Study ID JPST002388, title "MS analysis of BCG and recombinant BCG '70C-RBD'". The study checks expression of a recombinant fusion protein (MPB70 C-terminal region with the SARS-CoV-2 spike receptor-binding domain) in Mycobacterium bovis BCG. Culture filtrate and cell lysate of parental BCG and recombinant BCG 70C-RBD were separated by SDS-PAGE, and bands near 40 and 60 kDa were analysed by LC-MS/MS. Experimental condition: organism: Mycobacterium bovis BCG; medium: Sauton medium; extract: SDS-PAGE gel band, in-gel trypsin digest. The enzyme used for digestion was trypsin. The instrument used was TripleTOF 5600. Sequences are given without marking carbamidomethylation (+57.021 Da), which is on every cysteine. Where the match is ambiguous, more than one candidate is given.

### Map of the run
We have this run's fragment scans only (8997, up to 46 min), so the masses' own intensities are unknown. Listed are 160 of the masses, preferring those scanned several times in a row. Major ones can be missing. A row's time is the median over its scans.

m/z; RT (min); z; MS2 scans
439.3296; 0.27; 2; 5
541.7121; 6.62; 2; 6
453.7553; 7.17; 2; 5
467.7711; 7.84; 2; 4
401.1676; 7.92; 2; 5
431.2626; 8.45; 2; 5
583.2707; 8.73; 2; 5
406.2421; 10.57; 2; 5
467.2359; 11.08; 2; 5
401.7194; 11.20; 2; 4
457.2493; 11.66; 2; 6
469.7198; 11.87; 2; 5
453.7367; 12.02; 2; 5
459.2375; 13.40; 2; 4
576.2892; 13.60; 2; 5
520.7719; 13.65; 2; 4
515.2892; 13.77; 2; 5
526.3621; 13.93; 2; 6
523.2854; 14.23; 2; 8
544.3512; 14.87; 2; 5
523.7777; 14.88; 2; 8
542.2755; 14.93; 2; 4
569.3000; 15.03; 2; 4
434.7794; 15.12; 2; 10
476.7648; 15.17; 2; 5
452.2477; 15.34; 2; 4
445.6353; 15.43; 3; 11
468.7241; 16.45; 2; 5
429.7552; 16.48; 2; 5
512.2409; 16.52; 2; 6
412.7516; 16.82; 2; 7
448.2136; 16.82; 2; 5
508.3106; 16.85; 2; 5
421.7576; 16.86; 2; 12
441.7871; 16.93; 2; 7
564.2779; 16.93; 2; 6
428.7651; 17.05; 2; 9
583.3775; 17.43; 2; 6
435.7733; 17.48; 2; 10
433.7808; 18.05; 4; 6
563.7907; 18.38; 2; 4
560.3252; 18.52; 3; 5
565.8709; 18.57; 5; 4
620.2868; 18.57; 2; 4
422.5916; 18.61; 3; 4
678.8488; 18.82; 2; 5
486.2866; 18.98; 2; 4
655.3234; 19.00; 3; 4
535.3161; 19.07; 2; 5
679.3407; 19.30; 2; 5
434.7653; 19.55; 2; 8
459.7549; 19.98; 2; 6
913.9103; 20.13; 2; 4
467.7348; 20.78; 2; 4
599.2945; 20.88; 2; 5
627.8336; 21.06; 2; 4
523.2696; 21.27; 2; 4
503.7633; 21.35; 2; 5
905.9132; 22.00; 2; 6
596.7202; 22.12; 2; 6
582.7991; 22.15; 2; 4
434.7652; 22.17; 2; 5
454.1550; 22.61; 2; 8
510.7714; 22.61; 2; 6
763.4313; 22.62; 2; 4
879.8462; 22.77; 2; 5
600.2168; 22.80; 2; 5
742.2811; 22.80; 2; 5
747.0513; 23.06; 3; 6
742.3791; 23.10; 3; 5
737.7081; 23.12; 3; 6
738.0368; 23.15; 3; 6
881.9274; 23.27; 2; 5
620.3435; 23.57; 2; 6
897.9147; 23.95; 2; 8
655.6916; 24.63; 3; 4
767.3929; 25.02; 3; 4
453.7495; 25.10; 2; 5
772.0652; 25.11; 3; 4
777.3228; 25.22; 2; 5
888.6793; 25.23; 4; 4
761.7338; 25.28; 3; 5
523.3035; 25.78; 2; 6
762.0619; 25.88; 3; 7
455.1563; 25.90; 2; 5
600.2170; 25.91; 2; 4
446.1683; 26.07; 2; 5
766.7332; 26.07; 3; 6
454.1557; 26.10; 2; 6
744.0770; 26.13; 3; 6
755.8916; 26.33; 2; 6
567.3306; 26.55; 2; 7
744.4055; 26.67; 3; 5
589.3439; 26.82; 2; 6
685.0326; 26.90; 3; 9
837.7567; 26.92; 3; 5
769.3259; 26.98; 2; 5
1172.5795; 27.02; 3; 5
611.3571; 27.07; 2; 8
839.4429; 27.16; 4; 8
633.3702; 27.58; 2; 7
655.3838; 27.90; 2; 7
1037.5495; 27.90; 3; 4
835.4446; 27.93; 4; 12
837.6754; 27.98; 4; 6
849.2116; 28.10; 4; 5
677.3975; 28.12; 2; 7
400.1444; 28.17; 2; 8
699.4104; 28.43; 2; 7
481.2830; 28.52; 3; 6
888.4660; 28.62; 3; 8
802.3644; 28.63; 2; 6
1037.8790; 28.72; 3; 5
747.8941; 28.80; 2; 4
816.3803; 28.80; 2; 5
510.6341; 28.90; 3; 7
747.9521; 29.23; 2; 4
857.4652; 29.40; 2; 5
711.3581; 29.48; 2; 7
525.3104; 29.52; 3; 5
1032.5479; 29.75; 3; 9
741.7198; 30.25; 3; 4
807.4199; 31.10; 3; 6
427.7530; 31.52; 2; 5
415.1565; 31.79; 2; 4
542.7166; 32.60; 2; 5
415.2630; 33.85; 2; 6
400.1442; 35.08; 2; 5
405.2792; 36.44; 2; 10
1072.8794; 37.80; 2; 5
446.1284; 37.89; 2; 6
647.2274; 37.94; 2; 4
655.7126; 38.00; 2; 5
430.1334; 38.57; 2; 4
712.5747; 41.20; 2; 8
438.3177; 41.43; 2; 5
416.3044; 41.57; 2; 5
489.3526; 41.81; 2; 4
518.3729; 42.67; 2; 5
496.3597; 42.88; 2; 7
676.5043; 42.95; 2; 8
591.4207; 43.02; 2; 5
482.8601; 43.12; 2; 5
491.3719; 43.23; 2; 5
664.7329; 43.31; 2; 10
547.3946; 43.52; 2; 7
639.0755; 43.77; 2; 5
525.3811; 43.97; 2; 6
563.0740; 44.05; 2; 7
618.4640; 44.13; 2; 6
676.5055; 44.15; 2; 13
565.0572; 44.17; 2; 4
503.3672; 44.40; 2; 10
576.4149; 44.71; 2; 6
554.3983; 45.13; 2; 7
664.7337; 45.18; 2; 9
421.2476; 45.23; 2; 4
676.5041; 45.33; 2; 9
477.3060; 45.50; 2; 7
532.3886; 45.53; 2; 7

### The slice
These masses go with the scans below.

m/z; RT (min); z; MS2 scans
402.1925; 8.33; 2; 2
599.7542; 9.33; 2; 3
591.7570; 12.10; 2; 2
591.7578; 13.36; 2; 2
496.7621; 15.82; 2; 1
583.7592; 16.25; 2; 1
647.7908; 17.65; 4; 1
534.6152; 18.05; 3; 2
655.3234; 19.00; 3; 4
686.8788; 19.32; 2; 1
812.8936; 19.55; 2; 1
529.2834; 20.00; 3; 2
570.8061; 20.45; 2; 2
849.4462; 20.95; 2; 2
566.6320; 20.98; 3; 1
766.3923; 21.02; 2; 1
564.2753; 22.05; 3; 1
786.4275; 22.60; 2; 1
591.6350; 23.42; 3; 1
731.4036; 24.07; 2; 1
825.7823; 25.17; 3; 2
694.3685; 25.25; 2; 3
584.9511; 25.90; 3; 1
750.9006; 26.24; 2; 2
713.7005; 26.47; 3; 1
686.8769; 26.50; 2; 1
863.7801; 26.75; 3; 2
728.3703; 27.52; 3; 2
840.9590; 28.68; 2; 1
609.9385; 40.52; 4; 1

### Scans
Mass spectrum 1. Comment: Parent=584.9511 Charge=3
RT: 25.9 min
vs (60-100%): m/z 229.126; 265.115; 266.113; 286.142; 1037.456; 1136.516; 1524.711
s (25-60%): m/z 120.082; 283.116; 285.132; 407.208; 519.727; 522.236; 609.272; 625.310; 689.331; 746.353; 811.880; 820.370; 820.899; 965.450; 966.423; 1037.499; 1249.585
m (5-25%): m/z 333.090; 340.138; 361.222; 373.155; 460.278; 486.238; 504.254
Sequence: IDFGALVAGYHSDMTR (confidence 0.99)
Interpreted peaks: {"y3": 407.208, "y4": 522.236, "y5": 609.272, "y8": 966.423, "y9": 1037.456, "y10": 1136.516, "y11": 1249.585, "y11++": 625.310, "y13++": 689.331, "y14": 1524.711, "y15++": 820.370, "b5": 504.254, "y15-NH3++": 811.880, "b5-H2O": 486.238, "F immonium": 120.082}

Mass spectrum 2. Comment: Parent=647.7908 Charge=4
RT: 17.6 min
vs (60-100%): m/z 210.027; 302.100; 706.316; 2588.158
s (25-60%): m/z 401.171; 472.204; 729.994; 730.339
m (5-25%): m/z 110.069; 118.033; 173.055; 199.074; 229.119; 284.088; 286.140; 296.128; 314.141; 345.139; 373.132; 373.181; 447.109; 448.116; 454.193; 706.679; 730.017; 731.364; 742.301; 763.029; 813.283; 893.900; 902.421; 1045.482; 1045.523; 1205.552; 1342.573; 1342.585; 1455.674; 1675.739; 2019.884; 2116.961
Sequence: DGEVAPSEQGYLHCGPCGSGHFVK (confidence 0.90)
Interpreted peaks: {"y10": 1045.482, "y12": 1342.573, "y13": 1455.674, "y15": 1675.739, "y16++": 902.421, "y18": 2019.884, "y19": 2116.961, "y19+++": 706.316, "y20+++": 729.994, "y21+++": 763.029, "b2": 173.055, "b3": 302.100, "b4": 401.171, "b5": 472.204, "y16-NH3++": 893.900, "b3-H2O": 284.088, "b5-H2O": 454.193, "internal EV": 229.119, "internal GEV": 286.140, "internal SEQ": 345.139, "H immonium": 110.069}

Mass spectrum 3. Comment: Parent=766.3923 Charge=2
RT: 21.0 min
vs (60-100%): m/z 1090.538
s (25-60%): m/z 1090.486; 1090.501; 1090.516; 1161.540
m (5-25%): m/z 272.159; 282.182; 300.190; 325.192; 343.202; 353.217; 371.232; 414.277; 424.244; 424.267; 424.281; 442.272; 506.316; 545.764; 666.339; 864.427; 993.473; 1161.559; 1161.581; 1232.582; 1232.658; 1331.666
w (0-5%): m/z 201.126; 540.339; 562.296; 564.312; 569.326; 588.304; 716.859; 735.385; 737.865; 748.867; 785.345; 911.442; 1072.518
Sequence: VTVAAPEENDAFLR (confidence 0.99)
Interpreted peaks: {"y4": 506.316, "y6": 735.385, "y7": 864.427, "y8": 993.473, "y9": 1090.516, "y9++": 545.764, "y10": 1161.559, "y11": 1232.582, "y12": 1331.666, "y12++": 666.339, "y13++": 716.859, "b2": 201.126, "b3": 300.190, "b4": 371.232, "b5": 442.272, "b9": 911.442, "y9-H2O": 1072.518, "b3-H2O": 282.182, "b4-H2O": 353.217, "internal TVAA": 343.202}

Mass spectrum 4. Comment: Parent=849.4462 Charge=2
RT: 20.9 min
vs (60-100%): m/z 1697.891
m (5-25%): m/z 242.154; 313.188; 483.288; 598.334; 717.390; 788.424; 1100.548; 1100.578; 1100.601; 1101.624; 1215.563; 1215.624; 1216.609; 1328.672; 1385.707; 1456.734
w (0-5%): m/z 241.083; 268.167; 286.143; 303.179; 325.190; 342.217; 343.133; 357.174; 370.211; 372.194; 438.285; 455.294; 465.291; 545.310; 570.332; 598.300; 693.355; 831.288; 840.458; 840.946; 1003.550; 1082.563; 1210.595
Sequence: GLAAGLDPNTATAGELAR (confidence 0.99)
Interpreted peaks: {"y5": 545.310, "y7": 717.390, "y8": 788.424, "y11": 1100.578, "y13": 1328.672, "y14": 1385.707, "y14++": 693.355, "y15": 1456.734, "b3": 242.154, "b4": 313.188, "b5": 370.211, "b6": 483.288, "b12": 1082.563, "b14": 1210.595, "y3-NH3": 342.217, "y6-H2O": 598.334, "b6-H2O": 465.291, "prec-NH3++": 840.946, "prec": 1697.891, "internal GLD": 286.143}

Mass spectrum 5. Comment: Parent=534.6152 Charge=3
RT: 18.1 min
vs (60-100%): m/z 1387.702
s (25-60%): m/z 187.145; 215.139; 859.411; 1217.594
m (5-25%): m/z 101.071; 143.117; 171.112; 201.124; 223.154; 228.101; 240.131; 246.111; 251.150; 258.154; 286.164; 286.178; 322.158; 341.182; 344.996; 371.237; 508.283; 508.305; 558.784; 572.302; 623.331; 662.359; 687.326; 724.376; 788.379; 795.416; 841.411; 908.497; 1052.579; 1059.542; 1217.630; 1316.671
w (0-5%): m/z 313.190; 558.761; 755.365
Sequence: TIAVTGSIATDHLM(ox)R (confidence 0.99)
Interpreted peaks: {"y2": 322.158, "y4": 572.302, "y5": 687.326, "y6": 788.379, "y7": 859.411, "y9": 1059.542, "y10++": 558.784, "y11": 1217.594, "y12": 1316.671, "y13": 1387.702, "b2": 215.139, "b3": 286.178, "y4-CH4SO": 508.305, "y5-CH4SO": 623.331, "y6-CH4SO": 724.376, "y7-CH4SO": 795.416, "y7-H2O": 841.411, "y8-CH4SO": 908.497, "a2": 187.145, "internal VT": 201.124, "internal TGS-H2O": 228.101, "internal TGS": 246.111, "internal HL": 251.150}

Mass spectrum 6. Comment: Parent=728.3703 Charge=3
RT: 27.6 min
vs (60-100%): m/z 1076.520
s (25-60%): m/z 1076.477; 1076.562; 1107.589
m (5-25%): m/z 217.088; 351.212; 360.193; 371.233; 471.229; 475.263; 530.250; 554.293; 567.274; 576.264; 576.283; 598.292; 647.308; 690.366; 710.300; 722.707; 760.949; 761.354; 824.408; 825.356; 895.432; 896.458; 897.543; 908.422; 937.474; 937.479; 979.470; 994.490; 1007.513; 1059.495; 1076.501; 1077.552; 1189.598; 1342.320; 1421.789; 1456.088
Sequence: AVPEPGWSAVIPAFNASEQGR (confidence 0.99)
Interpreted peaks: {"y3": 360.193, "y5": 576.283, "y6": 647.308, "y7": 761.354, "y8": 908.422, "y9": 979.470, "y10": 1076.520, "y11": 1189.598, "b8": 824.408, "b9": 895.432, "b10": 994.490, "b11": 1107.589, "y4-H2O": 471.229, "y10-NH3": 1059.495, "y10-NH3++": 530.250, "internal SAVI": 371.233}

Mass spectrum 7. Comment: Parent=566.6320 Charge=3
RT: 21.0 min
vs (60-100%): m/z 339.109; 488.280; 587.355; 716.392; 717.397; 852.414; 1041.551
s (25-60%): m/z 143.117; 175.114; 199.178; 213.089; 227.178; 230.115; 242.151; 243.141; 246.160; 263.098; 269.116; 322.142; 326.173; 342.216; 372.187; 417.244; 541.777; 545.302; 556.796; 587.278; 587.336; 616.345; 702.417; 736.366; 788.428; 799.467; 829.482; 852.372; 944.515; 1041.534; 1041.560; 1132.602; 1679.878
Same neutral mass as scan 4, at another charge and at about the same time. The peaks in common include scan 4's b3, y5, y7 and y8.
Sequence: GLAAGLDPNTATAGELAR (confidence 0.90)
Interpreted peaks: {"y2": 246.160, "y4": 488.280, "y5": 545.302, "y6": 616.345, "y7": 717.397, "y8": 788.428, "b3": 242.151, "y3-NH3": 342.216, "y11-H2O++": 541.777, "a2": 143.117, "internal TAG": 230.115, "internal LDP": 326.173}

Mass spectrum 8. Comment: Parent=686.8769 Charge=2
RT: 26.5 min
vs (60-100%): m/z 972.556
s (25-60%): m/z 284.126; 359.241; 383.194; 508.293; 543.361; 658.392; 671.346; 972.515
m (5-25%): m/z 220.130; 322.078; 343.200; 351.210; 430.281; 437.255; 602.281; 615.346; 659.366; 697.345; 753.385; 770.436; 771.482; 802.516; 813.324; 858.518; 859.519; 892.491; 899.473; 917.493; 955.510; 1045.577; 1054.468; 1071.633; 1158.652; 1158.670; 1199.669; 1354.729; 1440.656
Sequence: (ac)-TASVNSLDLAAIR (confidence 0.99)
Interpreted peaks: {"y3": 359.241, "y4": 430.281, "y5": 543.361, "y6": 658.392, "y7": 771.482, "y8": 858.518, "y9": 972.556, "y10": 1071.633, "y11": 1158.652, "y12++": 615.346, "b6": 602.281, "y9-NH3": 955.510, "b3-H2O": 284.126, "b4-H2O": 383.194, "b7-H2O": 697.345}

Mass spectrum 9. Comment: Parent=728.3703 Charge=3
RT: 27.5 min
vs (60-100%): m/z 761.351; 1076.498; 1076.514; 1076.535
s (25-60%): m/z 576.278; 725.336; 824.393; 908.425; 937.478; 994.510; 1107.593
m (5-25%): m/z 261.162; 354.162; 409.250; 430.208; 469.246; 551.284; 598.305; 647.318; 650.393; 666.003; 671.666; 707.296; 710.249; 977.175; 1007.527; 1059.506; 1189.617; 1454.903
Same precursor as scan 6 and at about the same time. Shared peaks include scan 6's b10, b11, y5, y6, y7, y8, y10 and y11.
Sequence: AVPEPGWSAVIPAFNASEQGR (confidence 0.90)
Interpreted peaks: {"y5": 576.278, "y6": 647.318, "y7": 761.351, "y8": 908.425, "y10": 1076.514, "y11": 1189.617, "y19+++": 671.666, "b6": 551.284, "b8": 824.393, "b10": 994.510, "b11": 1107.593, "y10-NH3": 1059.506, "internal PAFN": 430.208, "internal PGWSAV": 598.305}

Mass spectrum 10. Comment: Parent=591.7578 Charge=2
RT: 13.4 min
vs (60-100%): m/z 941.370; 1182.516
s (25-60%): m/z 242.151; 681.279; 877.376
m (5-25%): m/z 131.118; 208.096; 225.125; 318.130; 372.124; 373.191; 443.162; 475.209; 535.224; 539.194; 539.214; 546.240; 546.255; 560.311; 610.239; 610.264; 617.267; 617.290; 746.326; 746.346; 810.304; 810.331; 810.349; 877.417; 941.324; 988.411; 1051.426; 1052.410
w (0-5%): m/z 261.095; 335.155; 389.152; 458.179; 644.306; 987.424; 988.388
Sequence: IQMEAAGM(ox)CR (confidence 0.99)
Interpreted peaks: {"y2": 335.155, "y4": 539.214, "y5": 610.239, "y6": 681.279, "y7": 810.331, "y8": 941.370, "y9++": 535.224, "b2": 242.151, "b3": 373.191, "b6": 644.306, "y4-CH4SO": 475.209, "y7-CH4SO": 746.326, "y8-CH4SO": 877.376, "y9-H2O": 1051.426, "y9-NH3": 1052.410, "b2-NH3": 225.125, "prec": 1182.516, "internal QME": 389.152}

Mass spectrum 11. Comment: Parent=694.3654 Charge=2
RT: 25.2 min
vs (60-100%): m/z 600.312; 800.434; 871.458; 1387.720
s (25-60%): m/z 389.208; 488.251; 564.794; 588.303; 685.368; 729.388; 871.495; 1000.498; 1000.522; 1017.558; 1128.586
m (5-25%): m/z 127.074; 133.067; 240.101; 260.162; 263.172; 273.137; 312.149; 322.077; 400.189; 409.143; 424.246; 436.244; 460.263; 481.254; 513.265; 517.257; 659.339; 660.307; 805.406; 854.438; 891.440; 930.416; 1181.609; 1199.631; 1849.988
Sequence: IGVAM(ox)LQAAEQAGL (confidence 0.99)
Interpreted peaks: {"y3": 260.162, "y5": 517.257, "y6": 588.303, "y7": 659.339, "b5": 488.251, "b7": 729.388, "b8": 800.434, "b9": 871.458, "b10": 1000.522, "b11": 1128.586, "b12": 1199.631, "b9-NH3": 854.438, "b12-H2O": 1181.609, "a5": 460.263, "prec-H2O++": 685.368}

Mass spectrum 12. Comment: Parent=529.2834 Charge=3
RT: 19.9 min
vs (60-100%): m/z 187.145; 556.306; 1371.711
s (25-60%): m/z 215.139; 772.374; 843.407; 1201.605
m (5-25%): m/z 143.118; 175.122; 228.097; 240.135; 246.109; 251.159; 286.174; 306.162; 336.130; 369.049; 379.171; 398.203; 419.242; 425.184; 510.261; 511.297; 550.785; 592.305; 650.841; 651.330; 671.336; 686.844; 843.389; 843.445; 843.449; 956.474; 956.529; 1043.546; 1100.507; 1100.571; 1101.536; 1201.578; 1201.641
Compared with scan 5, the neutral mass is about 16.00 Da lighter. The peaks in common include scan 5's b2 and b3. Moved by the same mass: scan 5's y2 to 306.162, y4 to 556.306, y5 to 671.336, y6 to 772.374, y7 to 843.407.
Sequence: TIAVTGSIATDHLMR (confidence 0.99)
Interpreted peaks: {"y1": 175.122, "y2": 306.162, "y3": 419.242, "y4": 556.306, "y5": 671.336, "y6": 772.374, "y7": 843.407, "y9": 1043.546, "y10": 1100.571, "y10++": 550.785, "y11": 1201.605, "y12++": 650.841, "y13": 1371.711, "b2": 215.139, "b3": 286.174, "y11-H2O++": 592.305, "a2": 187.145, "internal TGS-H2O": 228.097, "internal TGS": 246.109}

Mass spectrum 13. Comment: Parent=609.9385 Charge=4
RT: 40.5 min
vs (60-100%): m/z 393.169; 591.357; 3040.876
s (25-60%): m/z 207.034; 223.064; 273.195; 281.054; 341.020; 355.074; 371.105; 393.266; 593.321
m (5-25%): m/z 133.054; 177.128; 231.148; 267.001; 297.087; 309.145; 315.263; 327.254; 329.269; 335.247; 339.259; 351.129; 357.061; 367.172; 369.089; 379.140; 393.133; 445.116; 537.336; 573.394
Sequence: unknown

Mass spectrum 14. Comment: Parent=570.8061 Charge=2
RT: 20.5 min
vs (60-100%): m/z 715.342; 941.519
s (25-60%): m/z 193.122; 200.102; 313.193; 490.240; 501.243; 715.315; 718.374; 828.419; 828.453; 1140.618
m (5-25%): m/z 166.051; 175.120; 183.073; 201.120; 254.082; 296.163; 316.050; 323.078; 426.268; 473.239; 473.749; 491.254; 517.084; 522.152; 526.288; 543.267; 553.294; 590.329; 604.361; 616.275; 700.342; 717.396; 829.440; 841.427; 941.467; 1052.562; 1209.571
Sequence: AQIIVDYYR (confidence 0.99)
Interpreted peaks: {"y1": 175.120, "y3": 501.243, "y4": 616.275, "y5": 715.342, "y6": 828.419, "y7": 941.519, "b2": 200.102, "b3": 313.193, "b4": 426.268, "y8-H2O++": 526.288, "b2-NH3": 183.073, "b3-NH3": 296.163, "internal IVDY": 491.254}

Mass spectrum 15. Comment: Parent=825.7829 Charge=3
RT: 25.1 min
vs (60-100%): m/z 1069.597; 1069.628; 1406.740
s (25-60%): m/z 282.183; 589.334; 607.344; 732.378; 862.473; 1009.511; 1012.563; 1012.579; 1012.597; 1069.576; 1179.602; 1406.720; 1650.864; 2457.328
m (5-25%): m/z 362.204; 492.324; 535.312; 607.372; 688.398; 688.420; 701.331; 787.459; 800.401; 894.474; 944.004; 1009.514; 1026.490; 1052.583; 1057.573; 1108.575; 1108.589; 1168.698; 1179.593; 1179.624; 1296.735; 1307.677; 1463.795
Sequence: PALPLDPSAM(ox)VAQVGPQVVNINTK (confidence 0.99)
Interpreted peaks: {"y3": 362.204, "y5": 589.334, "y6": 688.398, "y7": 787.459, "y9": 1012.579, "y10": 1069.597, "y10++": 535.312, "y12": 1296.735, "b3": 282.183, "b5": 492.324, "b6": 607.344, "b9": 862.473, "b10": 1009.511, "b11": 1108.575, "b12": 1179.602, "b13": 1307.677, "b14": 1406.740, "y10-NH3": 1052.583}

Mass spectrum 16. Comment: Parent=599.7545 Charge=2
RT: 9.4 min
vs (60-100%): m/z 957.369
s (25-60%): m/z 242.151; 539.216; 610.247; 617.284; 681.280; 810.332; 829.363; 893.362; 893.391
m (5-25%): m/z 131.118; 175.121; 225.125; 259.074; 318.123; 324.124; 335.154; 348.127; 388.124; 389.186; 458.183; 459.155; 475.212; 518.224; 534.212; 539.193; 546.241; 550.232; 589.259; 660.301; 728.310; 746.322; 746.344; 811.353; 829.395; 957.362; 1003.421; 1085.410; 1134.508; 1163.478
Relative to scan 10, the neutral mass is about 15.99 Da heavier. Recurring here: that scan's b2, y2, y4, y5, y6 and y7. Shifted by that mass: that scan's b3 to 389.186, b6 to 660.301, y8 to 957.362.
Sequence: IQM(ox)EAAGM(ox)CR (confidence 0.99)
Interpreted peaks: {"y1": 175.121, "y2": 335.154, "y4": 539.216, "y5": 610.247, "y6": 681.280, "y7": 810.332, "y8": 957.362, "y9": 1085.410, "b2": 242.151, "b3": 389.186, "b4": 518.224, "b5": 589.259, "b6": 660.301, "y2-NH3": 318.123, "y4-CH4SO": 475.212, "y6-CH4SO": 617.284, "y8-CH4SO": 893.362, "y9-H2O++": 534.212, "b2-NH3": 225.125}

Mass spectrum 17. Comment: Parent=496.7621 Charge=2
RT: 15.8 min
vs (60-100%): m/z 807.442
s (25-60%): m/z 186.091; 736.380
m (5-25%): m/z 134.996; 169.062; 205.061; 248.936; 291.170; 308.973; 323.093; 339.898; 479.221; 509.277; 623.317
Sequence: GQAINFASGK (confidence 0.90)
Interpreted peaks: {"y3": 291.170, "y5": 509.277, "y6": 623.317, "y8": 807.442, "b2": 186.091, "b2-NH3": 169.062}

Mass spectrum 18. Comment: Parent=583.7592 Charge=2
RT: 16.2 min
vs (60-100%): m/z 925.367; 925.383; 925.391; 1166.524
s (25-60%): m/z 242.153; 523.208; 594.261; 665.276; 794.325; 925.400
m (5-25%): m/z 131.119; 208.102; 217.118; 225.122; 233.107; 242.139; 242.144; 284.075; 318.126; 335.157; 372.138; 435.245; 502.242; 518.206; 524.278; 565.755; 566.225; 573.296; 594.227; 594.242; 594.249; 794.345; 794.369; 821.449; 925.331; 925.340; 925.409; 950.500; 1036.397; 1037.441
Against scan 10, this peptide measures about 16.00 Da lighter. The peaks in common include that scan's b2. Moved by the same mass: scan 10's y4 to 523.208, y5 to 594.249, y6 to 665.276, y7 to 794.325, y8 to 925.367.
Sequence: IQMEAAGMCR (confidence 0.99)
Interpreted peaks: {"y4": 523.208, "y5": 594.249, "y6": 665.276, "y7": 794.325, "y8": 925.367, "b2": 242.153, "b4": 502.242, "y2-NH3": 318.126, "y9-NH3": 1036.397, "y9-H2O++": 518.206, "b2-NH3": 225.122}

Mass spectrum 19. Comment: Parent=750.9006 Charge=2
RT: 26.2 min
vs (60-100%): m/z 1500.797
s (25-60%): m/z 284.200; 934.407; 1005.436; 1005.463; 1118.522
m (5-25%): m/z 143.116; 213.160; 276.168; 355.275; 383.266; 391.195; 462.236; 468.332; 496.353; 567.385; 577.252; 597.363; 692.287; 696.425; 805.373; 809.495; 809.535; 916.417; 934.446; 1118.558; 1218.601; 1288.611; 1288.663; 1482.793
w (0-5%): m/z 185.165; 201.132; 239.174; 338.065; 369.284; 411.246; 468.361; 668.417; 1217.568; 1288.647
Sequence: LVAVLAELDDADTR (confidence 0.99)
Interpreted peaks: {"y2": 276.168, "y3": 391.195, "y4": 462.236, "y5": 577.252, "y6": 692.287, "y7": 805.373, "y8": 934.407, "y9": 1005.436, "y10": 1118.522, "y12": 1288.647, "b2": 213.160, "b3": 284.200, "b4": 383.266, "b5": 496.353, "b6": 567.385, "b7": 696.425, "y8-H2O": 916.417, "a2": 185.165, "prec": 1500.797}

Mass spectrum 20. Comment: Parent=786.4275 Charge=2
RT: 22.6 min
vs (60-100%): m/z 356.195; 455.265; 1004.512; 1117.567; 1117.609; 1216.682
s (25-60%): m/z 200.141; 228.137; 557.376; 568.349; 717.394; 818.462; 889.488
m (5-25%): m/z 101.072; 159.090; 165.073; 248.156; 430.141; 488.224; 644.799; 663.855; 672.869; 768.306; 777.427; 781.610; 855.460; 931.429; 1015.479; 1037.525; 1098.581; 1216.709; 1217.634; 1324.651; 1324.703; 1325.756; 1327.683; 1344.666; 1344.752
Sequence: NLQVIDATCPLVTK (confidence 0.99)
Interpreted peaks: {"y2": 248.156, "y5": 557.376, "y6": 717.394, "y7": 818.462, "y8": 889.488, "y9": 1004.512, "y10": 1117.609, "y11": 1216.682, "y12": 1344.752, "y12++": 672.869, "b2": 228.137, "b3": 356.195, "b4": 455.265, "b5": 568.349, "b8": 855.460, "b9": 1015.479, "b12": 1324.703, "y12-NH3": 1327.683, "y12-H2O++": 663.855, "a2": 200.141, "prec-H2O++": 777.427, "Q immonium": 101.072}

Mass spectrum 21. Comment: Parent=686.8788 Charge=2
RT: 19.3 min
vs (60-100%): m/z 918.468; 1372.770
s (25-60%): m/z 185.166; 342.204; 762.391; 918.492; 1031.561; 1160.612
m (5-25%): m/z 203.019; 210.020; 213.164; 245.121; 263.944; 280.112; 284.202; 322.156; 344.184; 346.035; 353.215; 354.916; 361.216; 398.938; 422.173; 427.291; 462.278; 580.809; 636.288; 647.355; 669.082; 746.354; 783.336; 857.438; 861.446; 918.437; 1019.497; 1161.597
Sequence: LVEIGVDNATVSR (confidence 0.99)
Interpreted peaks: {"y3": 361.216, "y4": 462.278, "y6": 647.355, "y7": 762.391, "y8": 861.446, "y9": 918.468, "y10": 1031.561, "y11": 1160.612, "y11++": 580.809, "b2": 213.164, "b3": 342.204, "y2-NH3": 245.121, "a2": 185.166}

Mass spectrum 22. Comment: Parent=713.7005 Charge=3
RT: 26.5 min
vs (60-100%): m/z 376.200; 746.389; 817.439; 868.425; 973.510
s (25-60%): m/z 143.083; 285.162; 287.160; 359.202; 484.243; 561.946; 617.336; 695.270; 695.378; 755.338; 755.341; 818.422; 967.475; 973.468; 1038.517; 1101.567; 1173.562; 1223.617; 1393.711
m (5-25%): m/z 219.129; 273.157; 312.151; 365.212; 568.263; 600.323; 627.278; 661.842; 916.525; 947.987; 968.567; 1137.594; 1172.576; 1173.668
Sequence: NPESQAQLVAQGVAEQLSNR (confidence 0.99)
Interpreted peaks: {"y3": 376.200, "y5": 617.336, "y6": 746.389, "y9": 973.510, "y10": 1101.567, "b6": 627.278, "b7": 755.338, "b8": 868.425, "b9": 967.475, "b10": 1038.517, "b12": 1223.617, "b14": 1393.711, "y5-NH3": 600.323}

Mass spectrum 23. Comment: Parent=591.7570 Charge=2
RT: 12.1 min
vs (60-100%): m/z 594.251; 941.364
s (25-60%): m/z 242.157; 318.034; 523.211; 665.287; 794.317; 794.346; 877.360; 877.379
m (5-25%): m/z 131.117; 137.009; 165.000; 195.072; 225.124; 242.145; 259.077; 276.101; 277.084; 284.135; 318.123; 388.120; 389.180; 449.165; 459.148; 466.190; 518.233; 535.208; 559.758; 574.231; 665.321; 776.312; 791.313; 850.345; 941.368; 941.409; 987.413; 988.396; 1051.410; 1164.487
Against scan 16, the neutral mass is about 16.00 Da lighter. Recurring here: scan 16's b3 and b4. Shifted by that mass: scan 16's y4 to 523.211, y5 to 594.251, y6 to 665.287, y8 to 941.364.
Sequence: IQM(ox)EAAGMCR (confidence 0.99)
Interpreted peaks: {"y3": 466.190, "y4": 523.211, "y5": 594.251, "y6": 665.287, "y7": 794.317, "y8": 941.364, "y9++": 535.208, "b3": 389.180, "b4": 518.233, "y2-NH3": 318.123, "y3-NH3": 449.165, "y7-H2O": 776.312, "y8-CH4SO": 877.360, "y9-H2O": 1051.410, "b2-NH3": 225.124, "prec-CH4SO++": 559.758, "internal M(ox)E-H2O": 259.077, "internal QM(ox)": 276.101, "internal M(ox)E": 277.084}

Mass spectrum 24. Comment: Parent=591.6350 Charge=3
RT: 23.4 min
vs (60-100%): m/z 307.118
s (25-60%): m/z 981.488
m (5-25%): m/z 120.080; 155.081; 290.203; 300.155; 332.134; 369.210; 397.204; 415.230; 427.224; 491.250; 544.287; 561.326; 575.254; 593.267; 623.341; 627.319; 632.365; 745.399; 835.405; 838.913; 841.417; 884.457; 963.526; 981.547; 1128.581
Sequence: PGELFTFPDHAATLEK (confidence 0.99)
Interpreted peaks: {"y5": 561.326, "y6": 632.365, "y8": 884.457, "y9": 981.488, "y9++": 491.250, "y10": 1128.581, "y13++": 745.399, "b2": 155.081, "b4": 397.204, "b5": 544.287, "b6-H2O": 627.319, "internal GEL": 300.155, "internal PDHAAT": 593.267, "F immonium": 120.080}

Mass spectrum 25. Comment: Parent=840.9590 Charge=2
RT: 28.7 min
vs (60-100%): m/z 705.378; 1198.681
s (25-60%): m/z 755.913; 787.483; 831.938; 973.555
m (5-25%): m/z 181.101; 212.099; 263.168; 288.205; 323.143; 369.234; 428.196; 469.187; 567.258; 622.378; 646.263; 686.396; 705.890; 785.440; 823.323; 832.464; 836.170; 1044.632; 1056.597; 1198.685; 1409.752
Sequence: AVTPNPGAWTLIGDLR (confidence 0.90)
Interpreted peaks: {"y2": 288.205, "y7": 787.483, "y8": 973.555, "y11": 1198.681, "y13": 1409.752, "y13++": 705.378, "y14++": 755.913, "prec-H2O++": 831.938, "prec-NH3++": 832.464}

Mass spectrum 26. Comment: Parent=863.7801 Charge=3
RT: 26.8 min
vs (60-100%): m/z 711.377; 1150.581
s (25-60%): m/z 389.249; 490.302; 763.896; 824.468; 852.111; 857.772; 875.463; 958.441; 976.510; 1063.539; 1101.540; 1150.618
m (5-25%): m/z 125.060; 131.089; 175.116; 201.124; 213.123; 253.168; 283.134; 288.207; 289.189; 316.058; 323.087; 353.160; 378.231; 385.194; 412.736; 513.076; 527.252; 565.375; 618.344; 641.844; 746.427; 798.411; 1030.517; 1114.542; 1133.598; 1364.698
Sequence: IPLSNDLASWQTLSSTEQQTTIR (confidence 0.98)
Interpreted peaks: {"y1": 175.116, "y2": 288.207, "y3": 389.249, "y4": 490.302, "y6": 746.427, "y7": 875.463, "y8": 976.510, "y9": 1063.539, "y10": 1150.581, "y12": 1364.698, "b8": 824.468, "prec-H2O+++": 857.772, "internal LS": 201.124, "internal PLSND": 527.252}

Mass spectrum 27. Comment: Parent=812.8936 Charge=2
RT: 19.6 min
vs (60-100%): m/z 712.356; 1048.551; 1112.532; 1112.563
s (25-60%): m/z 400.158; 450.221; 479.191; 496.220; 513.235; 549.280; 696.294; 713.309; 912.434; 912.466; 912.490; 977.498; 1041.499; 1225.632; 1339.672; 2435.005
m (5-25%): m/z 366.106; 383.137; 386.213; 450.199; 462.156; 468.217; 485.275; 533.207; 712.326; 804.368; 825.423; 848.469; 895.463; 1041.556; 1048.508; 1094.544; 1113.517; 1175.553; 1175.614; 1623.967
Sequence: GNNNIAESIYVQM(ox)R (confidence 0.99)
Interpreted peaks: {"y3": 450.221, "y4": 549.280, "y5": 712.356, "y6": 825.423, "y7": 912.466, "y8": 1041.499, "y9": 1112.532, "y10": 1225.632, "y11": 1339.672, "b4": 400.158, "b5": 513.235, "b7": 713.309, "b11": 1175.553, "y3-CH4SO": 386.213, "y8-CH4SO": 977.498, "y9-H2O": 1094.544, "b4-NH3": 383.137, "b5-NH3": 496.220, "b7-NH3": 696.294, "prec-NH3++": 804.368}

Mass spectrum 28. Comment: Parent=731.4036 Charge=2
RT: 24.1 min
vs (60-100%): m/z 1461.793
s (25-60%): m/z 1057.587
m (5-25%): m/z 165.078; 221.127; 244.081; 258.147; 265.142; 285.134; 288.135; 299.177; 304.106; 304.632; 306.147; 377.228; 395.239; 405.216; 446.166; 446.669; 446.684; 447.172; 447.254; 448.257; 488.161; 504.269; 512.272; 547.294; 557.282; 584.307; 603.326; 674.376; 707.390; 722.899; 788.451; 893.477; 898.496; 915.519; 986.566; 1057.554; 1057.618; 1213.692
Sequence: FTGVAAQLAVEVEK (confidence 0.99)
Interpreted peaks: {"y4": 504.269, "y5": 603.326, "y6": 674.376, "y8": 915.519, "y9": 986.566, "y10": 1057.587, "y12": 1213.692, "b3": 306.147, "b4": 405.216, "b6": 547.294, "y2-H2O": 258.147, "y8-NH3": 898.496, "b3-H2O": 288.135, "a2": 221.127, "prec-NH3++": 722.899, "prec": 1461.793}

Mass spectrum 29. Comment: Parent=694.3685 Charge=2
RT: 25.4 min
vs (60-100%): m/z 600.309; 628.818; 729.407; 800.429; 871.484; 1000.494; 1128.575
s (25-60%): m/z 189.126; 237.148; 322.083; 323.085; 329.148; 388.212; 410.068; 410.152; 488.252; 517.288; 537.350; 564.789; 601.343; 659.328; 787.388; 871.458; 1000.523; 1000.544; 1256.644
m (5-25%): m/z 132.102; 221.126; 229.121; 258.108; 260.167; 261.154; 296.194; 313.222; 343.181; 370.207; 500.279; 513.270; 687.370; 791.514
The same precursor as scan 11 and at about the same time. Recurring here: scan 11's b5, b8, b10, b11 and y7.
Sequence: IGVAM(ox)LQAAEQAGL (confidence 0.99)
Interpreted peaks: {"y1": 132.102, "y2": 189.126, "y4": 388.212, "y7": 659.328, "y8": 787.388, "b5": 488.252, "b6": 601.343, "b7": 729.407, "b8": 800.429, "b9": 871.484, "b10": 1000.523, "b11": 1128.575, "b13": 1256.644, "y4-H2O": 370.207, "internal EQ": 258.108, "internal AEQ": 329.148}

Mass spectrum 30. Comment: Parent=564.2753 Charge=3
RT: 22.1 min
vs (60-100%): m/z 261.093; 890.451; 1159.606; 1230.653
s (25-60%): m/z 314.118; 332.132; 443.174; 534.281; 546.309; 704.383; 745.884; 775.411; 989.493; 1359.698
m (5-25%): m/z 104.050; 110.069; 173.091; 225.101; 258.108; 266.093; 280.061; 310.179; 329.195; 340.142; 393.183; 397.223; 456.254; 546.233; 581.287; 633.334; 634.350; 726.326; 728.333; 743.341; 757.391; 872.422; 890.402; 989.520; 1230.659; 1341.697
Sequence: EAMEAGLVDAAVHSYK (confidence 0.99)
Interpreted peaks: {"y2": 310.179, "y5": 633.334, "y6": 704.383, "y7": 775.411, "y8": 890.451, "y9": 989.493, "y11": 1159.606, "y12": 1230.653, "y13": 1359.698, "y14++": 745.884, "b3": 332.132, "y7-H2O": 757.391, "y8-H2O": 872.422, "y13-H2O": 1341.697, "b3-H2O": 314.118, "a2": 173.091, "internal HS": 225.101, "internal EAG": 258.108, "internal ME": 261.093, "M immonium": 104.050, "H immonium": 110.069}

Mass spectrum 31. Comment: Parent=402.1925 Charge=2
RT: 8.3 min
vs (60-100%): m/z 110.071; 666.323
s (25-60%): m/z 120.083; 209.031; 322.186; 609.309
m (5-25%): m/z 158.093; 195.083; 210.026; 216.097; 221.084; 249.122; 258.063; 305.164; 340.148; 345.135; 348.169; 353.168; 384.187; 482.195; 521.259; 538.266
Sequence: HGASEFR (confidence 0.98)
Interpreted peaks: {"y2": 322.186, "y4": 538.266, "y5": 609.309, "y6": 666.323, "b5": 482.195, "y1-NH3": 158.093, "y2-NH3": 305.164, "internal GAS": 216.097, "H immonium": 110.071, "F immonium": 120.083}

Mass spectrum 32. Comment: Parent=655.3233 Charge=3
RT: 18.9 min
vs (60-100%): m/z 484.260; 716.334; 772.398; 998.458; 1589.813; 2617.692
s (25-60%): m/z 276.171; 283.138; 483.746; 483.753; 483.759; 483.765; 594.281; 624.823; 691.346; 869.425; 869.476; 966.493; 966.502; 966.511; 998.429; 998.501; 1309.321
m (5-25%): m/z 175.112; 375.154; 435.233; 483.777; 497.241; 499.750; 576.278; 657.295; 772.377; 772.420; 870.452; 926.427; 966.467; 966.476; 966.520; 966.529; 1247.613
Sequence: TTGDPPFPGQPPPVANDTR (confidence 0.90)
Interpreted peaks: {"y2": 276.171, "y5": 576.278, "y7": 772.398, "y8++": 435.233, "y9": 966.502, "y9++": 483.753, "y12++": 624.823, "y15": 1589.813, "b4": 375.154, "b7": 716.334, "b10": 998.458, "internal PVAND": 497.241}

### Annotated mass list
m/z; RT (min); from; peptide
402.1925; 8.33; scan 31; HGASEFR
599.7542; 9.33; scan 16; IQM(ox)EAAGM(ox)CR
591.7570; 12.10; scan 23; IQM(ox)EAAGMCR
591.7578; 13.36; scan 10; IQMEAAGM(ox)CR
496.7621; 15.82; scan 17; GQAINFASGK
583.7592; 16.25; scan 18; IQMEAAGMCR
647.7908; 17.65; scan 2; DGEVAPSEQGYLHCGPCGSGHFVK
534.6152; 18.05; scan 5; TIAVTGSIATDHLM(ox)R
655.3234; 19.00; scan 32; TTGDPPFPGQPPPVANDTR
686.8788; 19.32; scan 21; LVEIGVDNATVSR
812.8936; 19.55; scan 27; GNNNIAESIYVQM(ox)R
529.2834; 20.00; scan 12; TIAVTGSIATDHLMR
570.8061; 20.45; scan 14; AQIIVDYYR
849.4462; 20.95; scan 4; GLAAGLDPNTATAGELAR
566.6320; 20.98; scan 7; GLAAGLDPNTATAGELAR
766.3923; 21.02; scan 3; VTVAAPEENDAFLR
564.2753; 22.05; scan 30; EAMEAGLVDAAVHSYK
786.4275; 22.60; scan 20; NLQVIDATCPLVTK
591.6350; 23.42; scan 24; PGELFTFPDHAATLEK
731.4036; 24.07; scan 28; FTGVAAQLAVEVEK
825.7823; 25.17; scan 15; PALPLDPSAM(ox)VAQVGPQVVNINTK
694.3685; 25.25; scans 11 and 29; IGVAM(ox)LQAAEQAGL
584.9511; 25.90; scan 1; IDFGALVAGYHSDMTR
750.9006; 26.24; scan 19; LVAVLAELDDADTR
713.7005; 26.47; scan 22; NPESQAQLVAQGVAEQLSNR
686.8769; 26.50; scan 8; (ac)-TASVNSLDLAAIR
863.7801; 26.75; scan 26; IPLSNDLASWQTLSSTEQQTTIR
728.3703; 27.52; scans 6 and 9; AVPEPGWSAVIPAFNASEQGR
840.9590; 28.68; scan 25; AVTPNPGAWTLIGDLR
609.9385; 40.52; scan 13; unknown